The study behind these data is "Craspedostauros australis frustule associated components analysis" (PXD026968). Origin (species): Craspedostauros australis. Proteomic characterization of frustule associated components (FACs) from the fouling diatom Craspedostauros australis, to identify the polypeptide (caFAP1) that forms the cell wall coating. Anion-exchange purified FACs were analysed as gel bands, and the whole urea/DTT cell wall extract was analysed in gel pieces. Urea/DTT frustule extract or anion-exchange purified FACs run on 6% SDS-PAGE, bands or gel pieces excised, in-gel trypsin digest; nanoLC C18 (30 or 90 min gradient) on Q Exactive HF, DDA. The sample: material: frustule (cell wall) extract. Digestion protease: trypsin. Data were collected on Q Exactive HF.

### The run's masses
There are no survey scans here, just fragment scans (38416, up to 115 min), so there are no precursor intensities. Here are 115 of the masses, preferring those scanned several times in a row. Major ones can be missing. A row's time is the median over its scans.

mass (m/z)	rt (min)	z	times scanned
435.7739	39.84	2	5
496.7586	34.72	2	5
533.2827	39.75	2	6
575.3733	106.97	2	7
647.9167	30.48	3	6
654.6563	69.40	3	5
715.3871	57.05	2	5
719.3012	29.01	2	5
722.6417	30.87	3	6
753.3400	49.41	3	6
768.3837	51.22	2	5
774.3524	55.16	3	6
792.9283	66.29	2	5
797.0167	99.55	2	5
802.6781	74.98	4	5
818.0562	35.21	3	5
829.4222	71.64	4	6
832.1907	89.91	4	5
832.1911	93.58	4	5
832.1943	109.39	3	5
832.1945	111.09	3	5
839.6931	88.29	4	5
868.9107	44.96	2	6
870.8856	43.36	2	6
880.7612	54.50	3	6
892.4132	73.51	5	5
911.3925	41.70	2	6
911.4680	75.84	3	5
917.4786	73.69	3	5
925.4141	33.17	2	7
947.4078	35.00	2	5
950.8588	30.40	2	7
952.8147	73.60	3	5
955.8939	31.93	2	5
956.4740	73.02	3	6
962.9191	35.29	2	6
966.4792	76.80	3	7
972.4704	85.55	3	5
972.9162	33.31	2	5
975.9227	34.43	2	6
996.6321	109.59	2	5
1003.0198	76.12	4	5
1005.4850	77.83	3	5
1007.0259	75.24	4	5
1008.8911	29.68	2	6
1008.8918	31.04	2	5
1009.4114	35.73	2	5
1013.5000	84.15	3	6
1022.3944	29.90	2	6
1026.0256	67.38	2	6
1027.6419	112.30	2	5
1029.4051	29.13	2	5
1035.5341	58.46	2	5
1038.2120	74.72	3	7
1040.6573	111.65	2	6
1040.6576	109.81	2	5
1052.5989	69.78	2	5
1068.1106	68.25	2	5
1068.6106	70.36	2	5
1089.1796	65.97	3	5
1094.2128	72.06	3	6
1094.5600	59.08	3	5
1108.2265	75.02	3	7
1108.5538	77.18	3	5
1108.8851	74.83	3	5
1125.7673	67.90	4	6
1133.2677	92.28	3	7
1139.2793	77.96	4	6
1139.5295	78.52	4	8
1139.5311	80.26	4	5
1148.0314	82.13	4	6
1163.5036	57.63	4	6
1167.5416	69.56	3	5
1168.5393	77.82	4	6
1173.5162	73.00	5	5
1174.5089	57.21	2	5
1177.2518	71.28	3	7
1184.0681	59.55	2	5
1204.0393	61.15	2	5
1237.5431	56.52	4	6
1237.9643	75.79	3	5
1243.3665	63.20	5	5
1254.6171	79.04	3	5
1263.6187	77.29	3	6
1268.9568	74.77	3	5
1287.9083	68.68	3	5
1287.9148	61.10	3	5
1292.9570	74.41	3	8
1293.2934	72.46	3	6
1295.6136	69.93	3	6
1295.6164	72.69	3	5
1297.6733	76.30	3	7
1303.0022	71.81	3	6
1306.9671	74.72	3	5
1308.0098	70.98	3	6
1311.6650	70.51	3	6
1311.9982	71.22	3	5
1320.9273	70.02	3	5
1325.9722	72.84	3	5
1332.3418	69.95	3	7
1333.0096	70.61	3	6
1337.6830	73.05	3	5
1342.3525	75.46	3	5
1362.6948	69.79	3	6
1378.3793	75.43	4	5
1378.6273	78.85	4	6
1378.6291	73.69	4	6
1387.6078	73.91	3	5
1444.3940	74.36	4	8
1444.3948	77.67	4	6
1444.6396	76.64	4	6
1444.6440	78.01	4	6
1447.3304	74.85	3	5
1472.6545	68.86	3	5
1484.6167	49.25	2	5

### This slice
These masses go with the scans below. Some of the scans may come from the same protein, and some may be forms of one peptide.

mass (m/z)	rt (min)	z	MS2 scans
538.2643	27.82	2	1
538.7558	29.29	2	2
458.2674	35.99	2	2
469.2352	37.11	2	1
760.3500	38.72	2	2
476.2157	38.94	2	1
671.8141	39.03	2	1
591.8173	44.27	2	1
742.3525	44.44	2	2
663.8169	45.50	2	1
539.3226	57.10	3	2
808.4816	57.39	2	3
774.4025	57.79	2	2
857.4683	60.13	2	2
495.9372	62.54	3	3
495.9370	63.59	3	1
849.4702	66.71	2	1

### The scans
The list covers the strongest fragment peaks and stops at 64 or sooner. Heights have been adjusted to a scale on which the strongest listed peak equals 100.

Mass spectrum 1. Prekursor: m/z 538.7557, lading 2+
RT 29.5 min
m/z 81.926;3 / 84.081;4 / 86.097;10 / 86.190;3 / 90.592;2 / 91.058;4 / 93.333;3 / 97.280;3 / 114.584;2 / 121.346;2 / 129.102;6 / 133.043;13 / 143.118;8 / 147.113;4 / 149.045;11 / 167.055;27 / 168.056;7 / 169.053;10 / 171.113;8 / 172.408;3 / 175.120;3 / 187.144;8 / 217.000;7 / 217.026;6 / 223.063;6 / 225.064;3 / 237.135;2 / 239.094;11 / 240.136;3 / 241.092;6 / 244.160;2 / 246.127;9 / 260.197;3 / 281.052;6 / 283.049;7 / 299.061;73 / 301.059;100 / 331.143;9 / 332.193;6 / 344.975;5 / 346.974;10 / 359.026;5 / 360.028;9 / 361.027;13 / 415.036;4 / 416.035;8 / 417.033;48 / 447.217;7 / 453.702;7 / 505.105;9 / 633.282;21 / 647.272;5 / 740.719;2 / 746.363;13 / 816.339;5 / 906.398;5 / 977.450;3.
Proposed sequence: VAC(+57.02)IGEN(+0.98)GAGK, 0.99
Ions assigned: 84.081 is immonium K-NH3 | 86.097 is immonium L/I | 129.102 is y1-H2O | 133.043 is immonium C(cam) | 143.118 is a2 | 147.113 is y1 | 171.113 is b2 | 331.143 is b3 | 332.193 is y4 | 447.217 is y5 | 453.702 is y9²⁺ | 633.282 is y7 | 746.363 is y8 | 906.398 is y9

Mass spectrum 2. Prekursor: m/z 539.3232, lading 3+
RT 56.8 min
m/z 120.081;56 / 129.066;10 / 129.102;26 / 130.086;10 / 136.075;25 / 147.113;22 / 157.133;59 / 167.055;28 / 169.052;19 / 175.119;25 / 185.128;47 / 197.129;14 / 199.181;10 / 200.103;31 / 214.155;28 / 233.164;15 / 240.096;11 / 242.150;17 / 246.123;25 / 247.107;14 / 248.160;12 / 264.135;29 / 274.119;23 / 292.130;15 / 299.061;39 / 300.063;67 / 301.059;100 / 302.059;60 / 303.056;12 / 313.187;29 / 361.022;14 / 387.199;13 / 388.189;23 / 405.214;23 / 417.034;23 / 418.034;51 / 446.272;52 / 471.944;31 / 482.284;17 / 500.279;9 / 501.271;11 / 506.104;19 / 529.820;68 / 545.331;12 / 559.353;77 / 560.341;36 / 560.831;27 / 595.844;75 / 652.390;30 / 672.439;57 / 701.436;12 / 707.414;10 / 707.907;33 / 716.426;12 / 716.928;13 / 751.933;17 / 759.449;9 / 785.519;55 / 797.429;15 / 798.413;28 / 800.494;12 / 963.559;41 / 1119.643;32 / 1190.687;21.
Proposed sequence: LAQLAGVYVRPLSTK, 0.99
Ions assigned: 129.102 is y1-H2O | 130.086 is y1-NH3 | 136.075 is immonium Y | 147.113 is y1 | 157.133 is a2 | 185.128 is b2 | 242.150 is internal LAG | 248.160 is y2 | 313.187 is b3 | 482.284 is y8²⁺ | 545.331 is y5 | 595.844 is y11²⁺ | 652.390 is y12²⁺ | 701.436 is y6 | 707.414 is y13-H2O²⁺ | 707.907 is y13-NH3²⁺ | 716.426 is y13²⁺ | 716.928 is y13²⁺ iso1 | 751.933 is y14²⁺ | 800.494 is y7 | 963.559 is y8 | 1119.643 is y10 | 1190.687 is y11

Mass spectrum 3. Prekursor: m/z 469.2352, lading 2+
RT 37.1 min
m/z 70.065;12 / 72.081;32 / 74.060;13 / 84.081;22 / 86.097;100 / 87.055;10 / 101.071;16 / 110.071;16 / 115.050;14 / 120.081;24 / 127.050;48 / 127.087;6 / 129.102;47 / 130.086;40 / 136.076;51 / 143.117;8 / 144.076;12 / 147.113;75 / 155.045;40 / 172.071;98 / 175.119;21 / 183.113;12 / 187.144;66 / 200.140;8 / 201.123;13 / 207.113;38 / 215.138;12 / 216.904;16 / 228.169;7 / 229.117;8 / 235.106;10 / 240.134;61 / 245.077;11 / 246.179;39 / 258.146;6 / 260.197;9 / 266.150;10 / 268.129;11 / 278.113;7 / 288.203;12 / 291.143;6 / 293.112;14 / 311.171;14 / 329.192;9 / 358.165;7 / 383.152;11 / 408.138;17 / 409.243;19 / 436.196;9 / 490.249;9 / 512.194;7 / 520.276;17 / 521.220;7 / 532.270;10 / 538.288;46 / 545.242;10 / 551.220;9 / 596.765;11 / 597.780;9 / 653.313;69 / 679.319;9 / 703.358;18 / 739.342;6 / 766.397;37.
Proposed sequence: GNLDEYVK, 0.99
Ions assigned: 72.081 is immonium V | 84.081 is immonium K-NH3 | 86.097 is immonium L/I | 87.055 is immonium N | 129.102 is y1-H2O | 130.086 is y1-NH3 | 136.076 is immonium Y | 144.076 is a2 | 147.113 is y1 | 155.045 is b2-NH3 | 172.071 is b2 | 201.123 is internal LD-CO | 228.169 is y2-H2O | 229.117 is internal LD | 245.077 is internal DE | 246.179 is y2 | 268.129 is b3-NH3 | 293.112 is internal EY | 383.152 is b4-NH3 | 408.138 is internal DEY | 409.243 is y3 | 512.194 is b5-NH3 | 520.276 is y4-H2O | 521.220 is internal LDEY | 538.288 is y4 | 653.313 is y5 | 766.397 is y6

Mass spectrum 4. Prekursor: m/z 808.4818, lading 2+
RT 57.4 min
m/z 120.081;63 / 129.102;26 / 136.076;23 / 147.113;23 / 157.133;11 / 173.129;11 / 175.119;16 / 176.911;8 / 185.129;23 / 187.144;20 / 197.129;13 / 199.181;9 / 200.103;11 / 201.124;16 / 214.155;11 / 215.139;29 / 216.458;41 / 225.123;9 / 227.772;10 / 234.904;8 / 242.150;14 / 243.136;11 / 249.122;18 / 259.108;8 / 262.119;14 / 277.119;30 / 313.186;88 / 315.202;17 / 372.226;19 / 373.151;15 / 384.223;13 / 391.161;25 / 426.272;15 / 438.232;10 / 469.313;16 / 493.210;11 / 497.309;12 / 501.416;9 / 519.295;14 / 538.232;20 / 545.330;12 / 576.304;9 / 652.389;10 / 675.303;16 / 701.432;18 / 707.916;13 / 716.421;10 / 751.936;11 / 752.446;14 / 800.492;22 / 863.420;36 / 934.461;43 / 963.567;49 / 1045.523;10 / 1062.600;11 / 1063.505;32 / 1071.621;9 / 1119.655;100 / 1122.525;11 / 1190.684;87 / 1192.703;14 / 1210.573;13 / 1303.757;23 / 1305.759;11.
Same neutral mass as scan 2, in a different charge state. Shared peaks include scan 2's y6, y7, y8, y10, y11, y12²⁺, y13²⁺ and y14²⁺.
Proposed sequence: LAQLAGVYVRPLSTK, 0.99
Ions assigned: 129.102 is y1-H2O | 136.076 is immonium Y | 147.113 is y1 | 157.133 is a2 | 173.129 is internal LS-CO | 185.129 is b2 | 200.103 is internal AQ | 201.124 is internal LS | 214.155 is internal QL-CO | 242.150 is internal QL | 313.186 is b3 | 384.223 is internal AQLA | 426.272 is b4 | 469.313 is a5 | 497.309 is b5 | 545.330 is y5 | 652.389 is y12²⁺ | 701.432 is y6 | 707.916 is y13-NH3²⁺ | 716.421 is y13²⁺ | 751.936 is y14²⁺ | 800.492 is y7 | 963.567 is y8 | 1071.621 is b10 | 1119.655 is y10 | 1190.684 is y11 | 1303.757 is y12

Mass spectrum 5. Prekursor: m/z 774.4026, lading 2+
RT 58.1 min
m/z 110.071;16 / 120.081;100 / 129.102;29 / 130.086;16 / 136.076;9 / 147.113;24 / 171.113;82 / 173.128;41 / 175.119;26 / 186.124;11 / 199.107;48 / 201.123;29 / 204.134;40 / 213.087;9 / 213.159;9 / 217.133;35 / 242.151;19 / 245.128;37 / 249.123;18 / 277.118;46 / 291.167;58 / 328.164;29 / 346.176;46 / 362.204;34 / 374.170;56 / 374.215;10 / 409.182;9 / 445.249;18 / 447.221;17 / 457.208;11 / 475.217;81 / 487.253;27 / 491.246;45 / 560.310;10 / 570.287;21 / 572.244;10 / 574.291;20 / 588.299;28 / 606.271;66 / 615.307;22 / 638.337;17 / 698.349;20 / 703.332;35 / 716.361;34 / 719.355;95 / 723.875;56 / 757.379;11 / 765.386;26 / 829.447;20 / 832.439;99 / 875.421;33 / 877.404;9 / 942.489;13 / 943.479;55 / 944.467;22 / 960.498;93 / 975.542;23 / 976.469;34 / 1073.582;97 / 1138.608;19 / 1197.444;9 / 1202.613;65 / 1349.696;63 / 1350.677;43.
Proposed sequence: TPFELQIIDEASGK, 0.99
Ions assigned: 120.081 is immonium F | 129.102 is y1-H2O | 130.086 is y1-NH3 | 147.113 is y1 | 171.113 is a2 | 186.124 is y2-H2O | 199.107 is b2 | 204.134 is y2 | 217.133 is internal PF-CO | 242.151 is internal LQ | 245.128 is internal PF | 249.123 is internal FE-CO | 277.118 is internal FE | 291.167 is y3 | 328.164 is b3-H2O | 346.176 is b3 | 362.204 is y4 | 374.170 is internal PFE | 447.221 is a4 | 457.208 is b4-H2O | 475.217 is b4 | 487.253 is internal PFEL | 491.246 is y5 | 560.310 is a5 | 570.287 is b5-H2O | 588.299 is b5 | 606.271 is y6 | 698.349 is b6-H2O | 716.361 is b6 | 719.355 is y7 | 723.875 is y13²⁺ | 765.386 is p-H2O²⁺ | 829.447 is b7 | 832.439 is y8 | 942.489 is y9-H2O | 943.479 is y9-NH3 | 960.498 is y9 | 1073.582 is y10 | 1202.613 is y11 | 1349.696 is y12

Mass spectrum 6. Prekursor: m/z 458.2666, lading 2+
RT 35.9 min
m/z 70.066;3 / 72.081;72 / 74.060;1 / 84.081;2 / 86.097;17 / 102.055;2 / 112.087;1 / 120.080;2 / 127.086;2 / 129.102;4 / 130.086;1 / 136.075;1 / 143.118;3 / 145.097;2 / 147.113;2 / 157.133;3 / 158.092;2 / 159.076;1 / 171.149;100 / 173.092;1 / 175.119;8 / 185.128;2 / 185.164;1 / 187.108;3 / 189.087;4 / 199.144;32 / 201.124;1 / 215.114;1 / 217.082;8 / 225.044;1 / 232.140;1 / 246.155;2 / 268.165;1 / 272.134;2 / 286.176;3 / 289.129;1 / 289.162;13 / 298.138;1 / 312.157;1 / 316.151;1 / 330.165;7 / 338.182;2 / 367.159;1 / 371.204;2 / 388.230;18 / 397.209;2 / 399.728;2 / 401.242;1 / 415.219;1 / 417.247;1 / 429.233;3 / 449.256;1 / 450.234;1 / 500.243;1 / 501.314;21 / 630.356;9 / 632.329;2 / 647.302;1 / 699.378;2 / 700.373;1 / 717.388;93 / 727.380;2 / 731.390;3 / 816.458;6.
Proposed sequence: VVSELVGGR, 0.99
Ions assigned: 72.081 is immonium V | 86.097 is immonium L/I | 102.055 is immonium E | 112.087 is immonium R-NH3 | 158.092 is y1-NH3 | 171.149 is a2 | 175.119 is y1 | 187.108 is internal VS | 189.087 is internal SE-CO | 199.144 is b2 | 215.114 is y2-NH3 | 217.082 is internal SE | 232.140 is y2 | 268.165 is b3-H2O | 272.134 is y3-NH3 | 286.176 is b3 | 289.162 is y3 | 298.138 is internal VSE-H2O | 312.157 is internal SEL-H2O | 316.151 is internal VSE | 330.165 is internal SEL | 371.204 is y4-NH3 | 388.230 is y4 | 397.209 is b4-H2O | 399.728 is y8-H2O²⁺ | 415.219 is b4 | 429.233 is internal VSEL | 449.256 is p-H2O²⁺ | 501.314 is y5 | 630.356 is y6 | 699.378 is y7-H2O | 717.388 is y7 | 816.458 is y8

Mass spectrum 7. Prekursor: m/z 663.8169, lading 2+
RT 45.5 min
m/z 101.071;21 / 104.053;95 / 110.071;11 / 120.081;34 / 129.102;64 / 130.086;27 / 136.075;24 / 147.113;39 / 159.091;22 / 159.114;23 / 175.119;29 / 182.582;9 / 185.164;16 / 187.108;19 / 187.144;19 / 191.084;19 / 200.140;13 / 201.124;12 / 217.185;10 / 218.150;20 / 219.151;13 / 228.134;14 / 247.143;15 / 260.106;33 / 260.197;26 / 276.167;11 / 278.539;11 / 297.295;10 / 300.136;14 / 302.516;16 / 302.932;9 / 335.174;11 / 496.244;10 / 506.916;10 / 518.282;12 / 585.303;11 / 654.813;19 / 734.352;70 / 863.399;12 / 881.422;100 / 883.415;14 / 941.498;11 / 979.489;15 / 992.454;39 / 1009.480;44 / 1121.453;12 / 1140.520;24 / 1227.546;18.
Proposed sequence: VSMQFTDEELK, 0.99
Ions assigned: 101.071 is immonium Q | 104.053 is immonium M | 120.081 is immonium F | 129.102 is y1-H2O | 130.086 is y1-NH3 | 147.113 is y1 | 159.114 is a2 | 187.108 is b2 | 260.106 is internal MQ | 260.197 is y2 | 300.136 is b3-H2O | 496.244 is y8-H2O²⁺ | 518.282 is y4 | 654.813 is p-H2O²⁺ | 734.352 is y6 | 863.399 is y7-H2O | 881.422 is y7 | 992.454 is y8-NH3 | 1009.480 is y8 | 1140.520 is y9 | 1227.546 is y10

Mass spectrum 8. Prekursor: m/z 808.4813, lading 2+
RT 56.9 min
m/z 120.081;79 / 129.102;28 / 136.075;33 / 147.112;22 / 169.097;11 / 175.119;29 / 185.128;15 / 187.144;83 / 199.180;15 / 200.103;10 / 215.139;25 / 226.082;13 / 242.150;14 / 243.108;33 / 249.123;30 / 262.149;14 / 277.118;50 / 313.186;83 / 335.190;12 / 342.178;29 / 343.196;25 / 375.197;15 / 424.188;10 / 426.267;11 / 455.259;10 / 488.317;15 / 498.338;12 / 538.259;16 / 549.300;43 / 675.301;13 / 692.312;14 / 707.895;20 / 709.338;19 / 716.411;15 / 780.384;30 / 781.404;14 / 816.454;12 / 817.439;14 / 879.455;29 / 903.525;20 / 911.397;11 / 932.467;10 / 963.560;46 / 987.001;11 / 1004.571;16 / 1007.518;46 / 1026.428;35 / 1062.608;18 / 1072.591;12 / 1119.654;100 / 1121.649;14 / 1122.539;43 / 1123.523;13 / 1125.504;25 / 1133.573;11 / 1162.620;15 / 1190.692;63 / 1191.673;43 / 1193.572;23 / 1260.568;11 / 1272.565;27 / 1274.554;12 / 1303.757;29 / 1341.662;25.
The same neutral mass as scan 2, in a different charge state and at about the same time. Recurring here: that scan's b2, b3, y1, y8, y10, y11 and y13²⁺.
Proposed sequence: LAQLAGVYVRPLSTK, 0.99
Ions assigned: 129.102 is y1-H2O | 136.075 is immonium Y | 147.112 is y1 | 185.128 is b2 | 242.150 is internal LAG | 313.186 is b3 | 335.190 is y3 | 426.267 is b4 | 707.895 is y13-NH3²⁺ | 716.411 is y13²⁺ | 816.454 is b8 | 963.560 is y8 | 1119.654 is y10 | 1190.692 is y11 | 1303.757 is y12

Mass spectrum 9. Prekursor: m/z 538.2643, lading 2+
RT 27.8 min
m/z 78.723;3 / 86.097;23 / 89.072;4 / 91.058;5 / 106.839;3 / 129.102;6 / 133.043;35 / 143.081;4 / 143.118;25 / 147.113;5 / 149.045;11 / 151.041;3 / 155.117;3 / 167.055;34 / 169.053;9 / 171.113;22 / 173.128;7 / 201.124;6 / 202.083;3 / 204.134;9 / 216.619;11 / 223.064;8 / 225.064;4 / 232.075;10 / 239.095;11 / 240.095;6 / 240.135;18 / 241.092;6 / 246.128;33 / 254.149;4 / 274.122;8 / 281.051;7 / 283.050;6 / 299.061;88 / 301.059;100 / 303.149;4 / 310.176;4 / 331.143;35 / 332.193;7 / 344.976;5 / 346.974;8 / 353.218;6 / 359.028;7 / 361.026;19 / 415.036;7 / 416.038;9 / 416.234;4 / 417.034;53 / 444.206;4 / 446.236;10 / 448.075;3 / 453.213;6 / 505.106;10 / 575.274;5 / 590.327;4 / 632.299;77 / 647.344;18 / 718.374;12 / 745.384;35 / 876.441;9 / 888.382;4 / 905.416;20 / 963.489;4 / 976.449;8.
Relative to scan 1, this peptide measures about 0.98 Da lighter. Shared peaks include that scan's b2, b3, y1 and y4. Shifted by that mass, divided by the ion's charge: scan 1's y5 to 446.236, y7 to 632.299, y8 to 745.384, y9 to 905.416, y9²⁺ to 453.213.
Proposed sequence: VAC(+57.02)IGENGAGK, 0.99
Ions assigned: 86.097 is immonium L/I | 129.102 is y1-H2O | 133.043 is immonium C(cam) | 143.118 is a2 | 147.113 is y1 | 171.113 is b2 | 204.134 is y2 | 303.149 is a3 | 331.143 is b3 | 332.193 is y4 | 444.206 is y9-H2O²⁺ | 446.236 is y5 | 453.213 is y9²⁺ | 575.274 is y6 | 632.299 is y7 | 745.384 is y8 | 888.382 is y9-NH3 | 905.416 is y9 | 976.449 is y10

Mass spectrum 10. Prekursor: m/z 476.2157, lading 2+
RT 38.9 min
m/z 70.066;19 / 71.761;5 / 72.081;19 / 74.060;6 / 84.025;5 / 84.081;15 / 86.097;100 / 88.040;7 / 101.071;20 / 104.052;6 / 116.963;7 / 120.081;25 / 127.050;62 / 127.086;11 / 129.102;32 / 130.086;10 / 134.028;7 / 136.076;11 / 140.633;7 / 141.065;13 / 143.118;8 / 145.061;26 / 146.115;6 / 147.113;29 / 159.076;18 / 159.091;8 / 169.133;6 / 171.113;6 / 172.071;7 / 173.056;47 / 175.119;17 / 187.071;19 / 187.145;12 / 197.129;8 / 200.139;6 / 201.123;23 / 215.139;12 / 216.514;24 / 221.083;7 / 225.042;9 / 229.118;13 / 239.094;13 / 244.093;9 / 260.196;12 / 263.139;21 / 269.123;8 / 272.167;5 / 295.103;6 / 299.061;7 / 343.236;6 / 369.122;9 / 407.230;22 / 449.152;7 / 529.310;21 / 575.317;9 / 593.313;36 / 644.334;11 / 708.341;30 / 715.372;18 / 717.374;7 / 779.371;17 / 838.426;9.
Proposed sequence: GDADWM(+15.99)LK, 0.99
Ions assigned: 84.081 is immonium K-NH3 | 86.097 is immonium L/I | 88.040 is immonium D | 104.052 is immonium M | 129.102 is y1-H2O | 130.086 is y1-NH3 | 145.061 is a2 | 147.113 is y1 | 159.091 is immonium W | 173.056 is b2 | 244.093 is b3 | 260.196 is y2 | 343.236 is y3-CH4SO | 407.230 is y3 | 449.152 is internal DWM(+15.99) | 529.310 is y4-CH4SO | 593.313 is y4 | 708.341 is y5 | 715.372 is y6-CH4SO | 779.371 is y6

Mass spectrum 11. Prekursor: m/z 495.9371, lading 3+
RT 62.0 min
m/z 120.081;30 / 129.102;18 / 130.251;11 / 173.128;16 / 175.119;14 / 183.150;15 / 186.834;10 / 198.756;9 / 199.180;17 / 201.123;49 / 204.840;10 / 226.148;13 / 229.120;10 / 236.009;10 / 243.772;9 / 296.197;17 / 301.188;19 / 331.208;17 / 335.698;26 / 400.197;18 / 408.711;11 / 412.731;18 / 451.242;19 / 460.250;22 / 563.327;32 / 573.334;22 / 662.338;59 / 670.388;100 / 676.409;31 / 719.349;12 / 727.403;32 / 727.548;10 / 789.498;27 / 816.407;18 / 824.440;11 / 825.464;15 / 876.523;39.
Proposed sequence: FRFPNPGPIEGVR, 0.99
Ions assigned: 120.081 is immonium F | 175.119 is y1 | 331.208 is y3 | 335.698 is y6²⁺ | 400.197 is b7-NH3²⁺ | 408.711 is b7²⁺ | 412.731 is y8²⁺ | 451.242 is b3 | 460.250 is y4 | 573.334 is y5 | 662.338 is b5 | 670.388 is y6 | 727.403 is y7 | 816.407 is b7

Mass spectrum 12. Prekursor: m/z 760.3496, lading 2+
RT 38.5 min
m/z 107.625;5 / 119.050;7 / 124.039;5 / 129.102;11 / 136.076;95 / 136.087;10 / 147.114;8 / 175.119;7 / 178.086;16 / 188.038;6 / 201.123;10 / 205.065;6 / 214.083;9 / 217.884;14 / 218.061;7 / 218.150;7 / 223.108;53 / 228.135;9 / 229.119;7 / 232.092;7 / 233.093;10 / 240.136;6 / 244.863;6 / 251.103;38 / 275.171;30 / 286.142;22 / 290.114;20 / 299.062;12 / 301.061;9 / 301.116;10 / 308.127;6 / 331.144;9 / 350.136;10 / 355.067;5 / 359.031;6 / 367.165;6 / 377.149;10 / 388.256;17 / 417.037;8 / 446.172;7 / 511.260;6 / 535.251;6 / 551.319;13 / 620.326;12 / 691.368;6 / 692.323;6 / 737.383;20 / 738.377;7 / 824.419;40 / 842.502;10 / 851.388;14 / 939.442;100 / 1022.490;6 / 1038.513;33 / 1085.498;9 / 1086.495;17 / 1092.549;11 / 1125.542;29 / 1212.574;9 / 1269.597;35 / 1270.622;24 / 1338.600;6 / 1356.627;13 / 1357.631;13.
Proposed sequence: YSGSSVDSGEYLGAK, 0.99
Ions assigned: 129.102 is y1-H2O | 136.076 is immonium Y | 147.114 is y1 | 201.123 is y2-NH3 | 214.083 is internal SGS-H2O | 218.150 is y2 | 223.108 is a2 | 232.092 is internal SGS | 233.093 is b2-H2O | 251.103 is b2 | 275.171 is y3 | 290.114 is b3-H2O | 308.127 is b3 | 350.136 is internal GEY | 377.149 is b4-H2O | 388.256 is y4 | 551.319 is y5 | 737.383 is y7 | 824.419 is y8 | 939.442 is y9 | 1038.513 is y10 | 1125.542 is y11 | 1212.574 is y12 | 1269.597 is y13 | 1356.627 is y14 | 1357.631 is y14 iso1

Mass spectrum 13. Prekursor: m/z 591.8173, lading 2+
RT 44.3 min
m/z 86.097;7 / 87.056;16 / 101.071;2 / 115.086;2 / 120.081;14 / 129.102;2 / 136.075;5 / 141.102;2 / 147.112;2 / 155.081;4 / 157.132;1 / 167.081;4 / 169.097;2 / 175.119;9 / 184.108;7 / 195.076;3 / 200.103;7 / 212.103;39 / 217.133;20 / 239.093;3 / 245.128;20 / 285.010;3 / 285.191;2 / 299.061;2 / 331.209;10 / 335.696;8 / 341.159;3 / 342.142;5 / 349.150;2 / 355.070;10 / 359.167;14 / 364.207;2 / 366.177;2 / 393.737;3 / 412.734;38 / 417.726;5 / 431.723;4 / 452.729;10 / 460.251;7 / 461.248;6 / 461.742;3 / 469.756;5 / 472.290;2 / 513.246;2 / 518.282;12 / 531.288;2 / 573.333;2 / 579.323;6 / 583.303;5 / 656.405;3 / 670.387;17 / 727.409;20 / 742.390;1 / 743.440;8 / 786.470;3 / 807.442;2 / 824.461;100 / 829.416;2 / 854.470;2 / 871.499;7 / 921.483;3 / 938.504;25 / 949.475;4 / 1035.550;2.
Relative to scan 11, the neutral mass is about 303.17 Da lighter. Recurring here: that scan's y1, y3, y4, y5, y6, y6²⁺, y7 and y8²⁺. Moved by the same mass: scan 11's b5 to 359.167 (b3 here), b7 to 513.246 (b5 here).
Proposed sequence: FPNPGPIEGVR, 0.99
Ions assigned: 86.097 is immonium L/I | 87.056 is immonium N | 120.081 is immonium F | 155.081 is internal PG | 175.119 is y1 | 184.108 is internal PN-CO | 212.103 is internal PN | 217.133 is a2 | 245.128 is b2 | 331.209 is y3 | 335.696 is y6²⁺ | 341.159 is b3-H2O | 342.142 is b3-NH3 | 359.167 is b3 | 364.207 is y7²⁺ | 366.177 is internal PNPG | 412.734 is y8²⁺ | 460.251 is y4 | 461.248 is y9-NH3²⁺ | 469.756 is y9²⁺ | 513.246 is b5 | 518.282 is y10²⁺ | 573.333 is y5 | 583.303 is p-NH3²⁺ | 670.387 is y6 | 727.409 is y7 | 807.442 is y8-NH3 | 824.461 is y8 | 921.483 is y9-NH3 | 938.504 is y9 | 1035.550 is y10

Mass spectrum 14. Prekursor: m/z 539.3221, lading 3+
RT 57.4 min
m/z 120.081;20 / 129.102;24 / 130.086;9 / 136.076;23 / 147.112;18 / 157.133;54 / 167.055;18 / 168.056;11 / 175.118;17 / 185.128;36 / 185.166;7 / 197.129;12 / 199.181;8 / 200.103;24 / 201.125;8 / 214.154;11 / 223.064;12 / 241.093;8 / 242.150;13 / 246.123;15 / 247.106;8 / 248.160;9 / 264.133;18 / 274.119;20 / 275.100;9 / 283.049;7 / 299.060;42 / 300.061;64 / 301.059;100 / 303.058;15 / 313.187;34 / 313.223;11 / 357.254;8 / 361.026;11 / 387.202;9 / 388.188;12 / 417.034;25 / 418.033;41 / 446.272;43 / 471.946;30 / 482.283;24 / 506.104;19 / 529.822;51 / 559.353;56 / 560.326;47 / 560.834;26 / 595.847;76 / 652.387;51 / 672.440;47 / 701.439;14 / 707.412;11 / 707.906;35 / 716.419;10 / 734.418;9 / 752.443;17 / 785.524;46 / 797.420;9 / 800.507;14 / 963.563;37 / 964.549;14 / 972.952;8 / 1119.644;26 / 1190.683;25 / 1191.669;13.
Same precursor as scan 2. Shared peaks include scan 2's y7, y8, y8²⁺, y10, y11, y11²⁺, y12²⁺ and y13²⁺.
Proposed sequence: LAQLAGVYVRPLSTK, 0.99
Ions assigned: 129.102 is y1-H2O | 130.086 is y1-NH3 | 136.076 is immonium Y | 147.112 is y1 | 157.133 is a2 | 185.128 is b2 | 242.150 is internal LAG | 248.160 is y2 | 313.187 is b3 | 482.283 is y8²⁺ | 560.326 is y10²⁺ | 595.847 is y11²⁺ | 652.387 is y12²⁺ | 701.439 is y6 | 707.412 is y13-H2O²⁺ | 707.906 is y13-NH3²⁺ | 716.419 is y13²⁺ | 800.507 is y7 | 963.563 is y8 | 1119.644 is y10 | 1190.683 is y11

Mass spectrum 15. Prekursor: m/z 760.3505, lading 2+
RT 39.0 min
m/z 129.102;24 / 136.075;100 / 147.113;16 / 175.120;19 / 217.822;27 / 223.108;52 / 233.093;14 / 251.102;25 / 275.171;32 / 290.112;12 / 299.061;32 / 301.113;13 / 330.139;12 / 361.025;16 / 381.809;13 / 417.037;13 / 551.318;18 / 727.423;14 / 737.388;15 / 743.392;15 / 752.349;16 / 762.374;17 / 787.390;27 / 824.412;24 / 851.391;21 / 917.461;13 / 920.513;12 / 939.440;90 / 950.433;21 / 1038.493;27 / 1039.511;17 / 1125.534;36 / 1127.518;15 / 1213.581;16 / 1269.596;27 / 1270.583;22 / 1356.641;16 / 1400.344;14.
Same precursor as scan 12. The peaks in common include scan 12's y1, y3, y5, y7, y8, y9, y11 and y13.
Proposed sequence: YSGSSVDSGEYLGAK, 0.99
Ions assigned: 129.102 is y1-H2O | 136.075 is immonium Y | 147.113 is y1 | 223.108 is a2 | 233.093 is b2-H2O | 251.102 is b2 | 275.171 is y3 | 290.112 is b3-H2O | 551.318 is y5 | 737.388 is y7 | 824.412 is y8 | 939.440 is y9 | 1125.534 is y11 | 1269.596 is y13

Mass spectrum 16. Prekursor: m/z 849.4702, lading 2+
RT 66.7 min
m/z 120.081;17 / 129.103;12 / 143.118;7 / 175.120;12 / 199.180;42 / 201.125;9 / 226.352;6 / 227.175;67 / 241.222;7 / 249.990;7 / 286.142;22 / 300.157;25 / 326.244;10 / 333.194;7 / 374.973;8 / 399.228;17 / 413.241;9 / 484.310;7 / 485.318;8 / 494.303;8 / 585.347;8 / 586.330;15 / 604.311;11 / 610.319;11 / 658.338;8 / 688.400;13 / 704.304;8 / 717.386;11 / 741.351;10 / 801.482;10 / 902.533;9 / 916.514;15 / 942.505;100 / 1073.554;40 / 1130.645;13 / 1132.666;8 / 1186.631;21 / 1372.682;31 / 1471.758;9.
Proposed sequence: LLVGEIMPQIGDVWK, 0.99
Ions assigned: 129.103 is y1-H2O | 199.180 is a2 | 227.175 is b2 | 286.142 is internal VGE | 300.157 is internal GEI | 326.244 is b3 | 333.194 is y2 | 494.303 is b5-H2O | 604.311 is y5 | 610.319 is internal PQIGDV | 658.338 is y11²⁺ | 717.386 is y6 | 942.505 is y8 | 1073.554 is y9 | 1186.631 is y10 | 1372.682 is y12 | 1471.758 is y13

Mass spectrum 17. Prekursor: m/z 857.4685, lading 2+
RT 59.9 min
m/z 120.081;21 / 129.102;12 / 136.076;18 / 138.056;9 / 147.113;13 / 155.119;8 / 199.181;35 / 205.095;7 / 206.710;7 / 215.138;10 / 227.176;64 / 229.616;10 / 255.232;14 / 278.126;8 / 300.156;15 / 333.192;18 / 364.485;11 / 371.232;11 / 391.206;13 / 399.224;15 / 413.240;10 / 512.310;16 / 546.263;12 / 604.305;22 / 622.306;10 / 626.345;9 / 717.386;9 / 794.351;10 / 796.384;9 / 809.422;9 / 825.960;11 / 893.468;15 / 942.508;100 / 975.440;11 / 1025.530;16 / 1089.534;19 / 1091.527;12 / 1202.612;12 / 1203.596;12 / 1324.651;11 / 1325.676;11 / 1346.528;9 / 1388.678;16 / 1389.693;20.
Against scan 16, this peptide measures about 16.00 Da heavier. The peaks in common include scan 16's b2, y2, y5, y6 and y8. Shifted by that mass: scan 16's y9 to 1089.534, y10 to 1202.612, y12 to 1388.678.
Proposed sequence: LLVGEIM(+15.99)PQIGDVWK, 0.99
Ions assigned: 129.102 is y1-H2O | 147.113 is y1 | 199.181 is a2 | 227.176 is b2 | 300.156 is internal GEI | 333.192 is y2 | 399.224 is internal LVGE | 512.310 is b5 | 604.305 is y5 | 717.386 is y6 | 942.508 is y8 | 1089.534 is y9 | 1202.612 is y10 | 1388.678 is y12 | 1389.693 is y12 iso1

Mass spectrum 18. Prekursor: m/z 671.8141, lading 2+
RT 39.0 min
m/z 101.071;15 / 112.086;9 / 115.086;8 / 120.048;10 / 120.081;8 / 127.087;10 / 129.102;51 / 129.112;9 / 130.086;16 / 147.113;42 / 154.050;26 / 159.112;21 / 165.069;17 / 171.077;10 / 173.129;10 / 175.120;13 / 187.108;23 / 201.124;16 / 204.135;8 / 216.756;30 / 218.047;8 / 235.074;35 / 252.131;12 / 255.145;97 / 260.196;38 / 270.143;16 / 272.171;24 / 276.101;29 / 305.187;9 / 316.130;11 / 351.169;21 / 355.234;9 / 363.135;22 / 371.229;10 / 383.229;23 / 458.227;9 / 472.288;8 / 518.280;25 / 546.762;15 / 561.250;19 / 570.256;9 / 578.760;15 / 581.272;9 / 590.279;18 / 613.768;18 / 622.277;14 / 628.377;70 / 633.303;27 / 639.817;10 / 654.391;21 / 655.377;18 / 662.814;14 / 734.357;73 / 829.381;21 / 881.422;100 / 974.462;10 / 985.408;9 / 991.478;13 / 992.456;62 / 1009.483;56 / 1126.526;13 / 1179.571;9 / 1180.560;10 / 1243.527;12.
Relative to scan 7, the neutral mass is about 15.99 Da heavier. Recurring here: that scan's b2, y1, y2, y4, y6, y7 and y8.
Proposed sequence: VSM(+15.99)QFTDEELK, 0.99
Ions assigned: 101.071 is immonium Q | 120.081 is immonium F | 129.102 is y1-H2O | 130.086 is y1-NH3 | 147.113 is y1 | 159.112 is a2 | 187.108 is b2 | 235.074 is internal SM(+15.99) | 260.196 is y2 | 270.143 is b3-CH4SO | 276.101 is internal M(+15.99)Q | 316.130 is b3-H2O | 363.135 is internal SM(+15.99)Q | 371.229 is y3-H2O | 518.280 is y4 | 546.762 is y9-CH4SO²⁺ | 570.256 is y9-NH3²⁺ | 578.760 is y9²⁺ | 590.279 is y10-CH4SO²⁺ | 613.768 is y10-NH3²⁺ | 622.277 is y10²⁺ | 633.303 is y5 | 639.817 is p-CH4SO²⁺ | 662.814 is p-H2O²⁺ | 734.357 is y6 | 881.422 is y7 | 991.478 is y8-H2O | 992.456 is y8-NH3 | 1009.483 is y8

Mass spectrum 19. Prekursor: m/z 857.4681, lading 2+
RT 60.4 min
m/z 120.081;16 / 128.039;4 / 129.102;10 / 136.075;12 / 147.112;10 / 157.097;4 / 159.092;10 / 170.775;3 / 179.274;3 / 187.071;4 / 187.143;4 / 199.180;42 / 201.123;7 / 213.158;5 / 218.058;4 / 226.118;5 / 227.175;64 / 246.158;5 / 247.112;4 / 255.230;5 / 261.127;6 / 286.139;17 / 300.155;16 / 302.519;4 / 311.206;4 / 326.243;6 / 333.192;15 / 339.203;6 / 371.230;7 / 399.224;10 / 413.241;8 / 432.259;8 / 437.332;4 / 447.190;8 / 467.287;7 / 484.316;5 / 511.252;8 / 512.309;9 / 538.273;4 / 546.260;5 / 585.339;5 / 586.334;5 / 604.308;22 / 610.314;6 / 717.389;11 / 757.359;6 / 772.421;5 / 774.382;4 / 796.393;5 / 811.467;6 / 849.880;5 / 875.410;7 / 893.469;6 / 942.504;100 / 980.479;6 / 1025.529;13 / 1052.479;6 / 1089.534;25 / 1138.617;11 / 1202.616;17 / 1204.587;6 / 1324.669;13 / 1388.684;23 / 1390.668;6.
The same precursor as scan 17. Recurring here: scan 17's y1, y2, y5, y6, y8, y9, y10 and y12.
Proposed sequence: LLVGEIM(+15.99)PQIGDVWK, 0.99
Ions assigned: 129.102 is y1-H2O | 147.112 is y1 | 157.097 is internal VG | 159.092 is immonium W | 187.071 is internal GE | 199.180 is a2 | 213.158 is internal LV | 226.118 is internal PQ | 227.175 is b2 | 261.127 is internal IM(+15.99) | 286.139 is internal VGE | 300.155 is internal GEI | 326.243 is b3 | 333.192 is y2 | 339.203 is internal PQI | 399.224 is internal LVGE | 432.259 is y3 | 447.190 is internal GEIM(+15.99) | 511.252 is internal PQIGD | 512.309 is b5 | 604.308 is y5 | 610.314 is internal PQIGDV | 717.389 is y6 | 772.421 is b7 | 942.504 is y8 | 1089.534 is y9 | 1138.617 is y10-CH4SO | 1202.616 is y10 | 1388.684 is y12

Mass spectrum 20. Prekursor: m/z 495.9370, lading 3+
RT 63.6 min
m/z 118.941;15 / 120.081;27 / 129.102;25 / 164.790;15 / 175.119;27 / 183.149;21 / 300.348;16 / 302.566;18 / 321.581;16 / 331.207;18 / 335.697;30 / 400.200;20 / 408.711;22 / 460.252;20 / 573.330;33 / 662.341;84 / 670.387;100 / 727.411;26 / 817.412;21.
Same precursor as scan 11, but 2 min later. Recurring here: that scan's b7²⁺, y1, y3, y4, y5, y6, y6²⁺ and y7.
Proposed sequence: FRFPNPGPIEGVR, 0.99
Ions assigned: 120.081 is immonium F | 175.119 is y1 | 331.207 is y3 | 335.697 is y6²⁺ | 400.200 is b7-NH3²⁺ | 408.711 is b7²⁺ | 460.252 is y4 | 573.330 is y5 | 662.341 is b5 | 670.387 is y6 | 727.411 is y7

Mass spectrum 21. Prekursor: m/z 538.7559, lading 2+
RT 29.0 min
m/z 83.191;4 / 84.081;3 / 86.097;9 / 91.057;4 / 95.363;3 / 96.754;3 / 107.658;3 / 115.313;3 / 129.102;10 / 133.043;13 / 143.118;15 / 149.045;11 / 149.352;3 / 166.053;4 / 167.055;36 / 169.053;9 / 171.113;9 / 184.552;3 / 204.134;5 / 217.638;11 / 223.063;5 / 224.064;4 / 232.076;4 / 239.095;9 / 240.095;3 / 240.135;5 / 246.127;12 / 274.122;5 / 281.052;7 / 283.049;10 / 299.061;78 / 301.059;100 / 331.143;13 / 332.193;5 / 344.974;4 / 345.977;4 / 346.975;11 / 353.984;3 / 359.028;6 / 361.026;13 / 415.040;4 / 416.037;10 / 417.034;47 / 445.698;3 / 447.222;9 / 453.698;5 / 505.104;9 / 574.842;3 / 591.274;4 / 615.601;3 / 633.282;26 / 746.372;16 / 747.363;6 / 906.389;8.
The same precursor as scan 1. Shared peaks include that scan's b2, b3, y4, y5, y7, y8, y9 and y9²⁺.
Proposed sequence: VAC(+57.02)IGEN(+0.98)GAGK, 0.99
Ions assigned: 84.081 is immonium K-NH3 | 86.097 is immonium L/I | 129.102 is y1-H2O | 133.043 is immonium C(cam) | 143.118 is a2 | 171.113 is b2 | 204.134 is y2 | 331.143 is b3 | 332.193 is y4 | 447.222 is y5 | 453.698 is y9²⁺ | 633.282 is y7 | 746.372 is y8 | 906.389 is y9

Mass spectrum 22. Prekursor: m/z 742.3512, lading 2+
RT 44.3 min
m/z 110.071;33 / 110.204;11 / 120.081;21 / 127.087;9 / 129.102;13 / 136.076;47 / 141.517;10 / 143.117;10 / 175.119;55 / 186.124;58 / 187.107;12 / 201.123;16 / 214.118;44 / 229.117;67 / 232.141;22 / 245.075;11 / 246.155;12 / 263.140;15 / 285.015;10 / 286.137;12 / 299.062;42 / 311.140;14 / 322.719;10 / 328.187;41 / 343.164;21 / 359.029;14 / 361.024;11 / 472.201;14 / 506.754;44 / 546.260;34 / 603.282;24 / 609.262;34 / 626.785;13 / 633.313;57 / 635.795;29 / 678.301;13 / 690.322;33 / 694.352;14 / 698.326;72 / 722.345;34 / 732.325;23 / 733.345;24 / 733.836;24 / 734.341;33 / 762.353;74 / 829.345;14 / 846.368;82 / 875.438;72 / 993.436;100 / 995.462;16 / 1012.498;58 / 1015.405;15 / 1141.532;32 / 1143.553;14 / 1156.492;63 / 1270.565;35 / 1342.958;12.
Proposed sequence: NVEEHLEGC(+57.02)GLAR, 0.99
Ions assigned: 110.071 is immonium H | 175.119 is y1 | 186.124 is a2 | 201.123 is internal VE-CO | 214.118 is b2 | 229.117 is internal VE | 246.155 is y2 | 343.164 is b3 | 472.201 is b4 | 506.754 is y9²⁺ | 609.262 is b5 | 626.785 is y11-H2O²⁺ | 633.313 is y6 | 635.795 is y11²⁺ | 694.352 is a6 | 722.345 is b6 | 733.345 is p-H2O²⁺ | 733.836 is p-NH3²⁺ | 734.341 is p-NH3²⁺ iso1 | 762.353 is y7 | 875.438 is y8 | 995.462 is y9-NH3 | 1012.498 is y9 | 1141.532 is y10 | 1270.565 is y11

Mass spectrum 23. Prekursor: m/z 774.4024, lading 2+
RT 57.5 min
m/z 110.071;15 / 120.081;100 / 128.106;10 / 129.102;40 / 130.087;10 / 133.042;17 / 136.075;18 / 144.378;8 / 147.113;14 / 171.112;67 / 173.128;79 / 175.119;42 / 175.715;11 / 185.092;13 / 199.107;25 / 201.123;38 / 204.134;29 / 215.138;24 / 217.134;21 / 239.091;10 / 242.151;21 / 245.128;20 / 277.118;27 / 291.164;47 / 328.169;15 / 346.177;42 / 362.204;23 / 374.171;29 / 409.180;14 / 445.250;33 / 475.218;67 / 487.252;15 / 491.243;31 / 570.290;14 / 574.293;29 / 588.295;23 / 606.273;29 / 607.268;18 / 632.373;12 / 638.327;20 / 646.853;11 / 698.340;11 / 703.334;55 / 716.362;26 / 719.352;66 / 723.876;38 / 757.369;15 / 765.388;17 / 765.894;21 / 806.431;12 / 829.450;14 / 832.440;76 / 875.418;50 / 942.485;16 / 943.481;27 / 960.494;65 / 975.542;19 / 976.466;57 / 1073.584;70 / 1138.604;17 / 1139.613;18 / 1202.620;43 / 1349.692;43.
Same precursor as scan 5. The peaks in common include that scan's y6, y7, y8, y9, y10, y11, y12 and y13²⁺.
Proposed sequence: TPFELQIIDEASGK, 0.99
Ions assigned: 120.081 is immonium F | 129.102 is y1-H2O | 130.087 is y1-NH3 | 147.113 is y1 | 171.112 is a2 | 199.107 is b2 | 204.134 is y2 | 217.134 is internal PF-CO | 242.151 is internal LQ | 245.128 is internal PF | 277.118 is internal FE | 291.164 is y3 | 328.169 is b3-H2O | 346.177 is b3 | 362.204 is y4 | 374.171 is internal PFE | 475.218 is b4 | 487.252 is internal PFEL | 491.243 is y5 | 570.290 is b5-H2O | 588.295 is b5 | 606.273 is y6 | 698.340 is b6-H2O | 716.362 is b6 | 719.352 is y7 | 723.876 is y13²⁺ | 765.388 is p-H2O²⁺ | 765.894 is p-NH3²⁺ | 829.450 is b7 | 832.440 is y8 | 942.485 is y9-H2O | 943.481 is y9-NH3 | 960.494 is y9 | 1073.584 is y10 | 1202.620 is y11 | 1349.692 is y12

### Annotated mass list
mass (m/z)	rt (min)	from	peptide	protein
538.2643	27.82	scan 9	VAC(+57.02)IGENGAGK	ABC transporter domain-containing protein (A0A7R9ZNJ1)
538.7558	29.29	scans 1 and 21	VAC(+57.02)IGEN(+0.98)GAGK	ABC transporter domain-containing protein (A0A7R9ZNJ1)
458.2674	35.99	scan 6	VVSELVGGR	ABC transporter domain-containing protein (A0A7R9ZNJ1)
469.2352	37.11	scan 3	GNLDEYVK	ABC transporter domain-containing protein (A0A7R9ZNJ1)
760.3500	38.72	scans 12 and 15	YSGSSVDSGEYLGAK	ABC transporter domain-containing protein (A0A7R9ZNJ1)
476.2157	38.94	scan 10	GDADWM(+15.99)LK	ABC transporter domain-containing protein (A0A7R9ZNJ1)
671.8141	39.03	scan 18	VSM(+15.99)QFTDEELK	ABC transporter domain-containing protein (A0A7R9ZNJ1)
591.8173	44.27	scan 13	FPNPGPIEGVR	ABC transporter domain-containing protein (A0A7R9ZNJ1)
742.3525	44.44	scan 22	NVEEHLEGC(+57.02)GLAR	ABC transporter domain-containing protein (A0A7R9ZNJ1)
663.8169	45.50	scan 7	VSMQFTDEELK	ABC transporter domain-containing protein (A0A7R9ZNJ1)
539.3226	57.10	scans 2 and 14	LAQLAGVYVRPLSTK	ABC transporter domain-containing protein (A0A7R9ZNJ1)
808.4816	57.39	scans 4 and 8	LAQLAGVYVRPLSTK	ABC transporter domain-containing protein (A0A7R9ZNJ1)
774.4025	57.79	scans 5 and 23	TPFELQIIDEASGK	ABC transporter domain-containing protein (A0A7R9ZNJ1)
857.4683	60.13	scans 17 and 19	LLVGEIM(+15.99)PQIGDVWK	ABC transporter domain-containing protein (A0A7R9ZNJ1)
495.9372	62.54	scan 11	FRFPNPGPIEGVR	ABC transporter domain-containing protein (A0A7R9ZNJ1)
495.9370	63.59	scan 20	FRFPNPGPIEGVR	ABC transporter domain-containing protein (A0A7R9ZNJ1)
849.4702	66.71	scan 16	LLVGEIMPQIGDVWK	ABC transporter domain-containing protein (A0A7R9ZNJ1)

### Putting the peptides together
- Scans 1, 2, 3, 4, 5, 6, 7, 8, 9, 10, 11, 12, 13, 14, 15, 16, 17, 18, 19, 20, 21, 22 and 23: 12 peptides of ABC transporter domain-containing protein (CAUS1442_LOCUS6979, A0A7R9ZNJ1). These scans cover residues 66-73, 91-103, 140-150, 156-170, 216-226, 230-243, 250-258, 272-286, 304-331 and 420-427 of its 494 residues.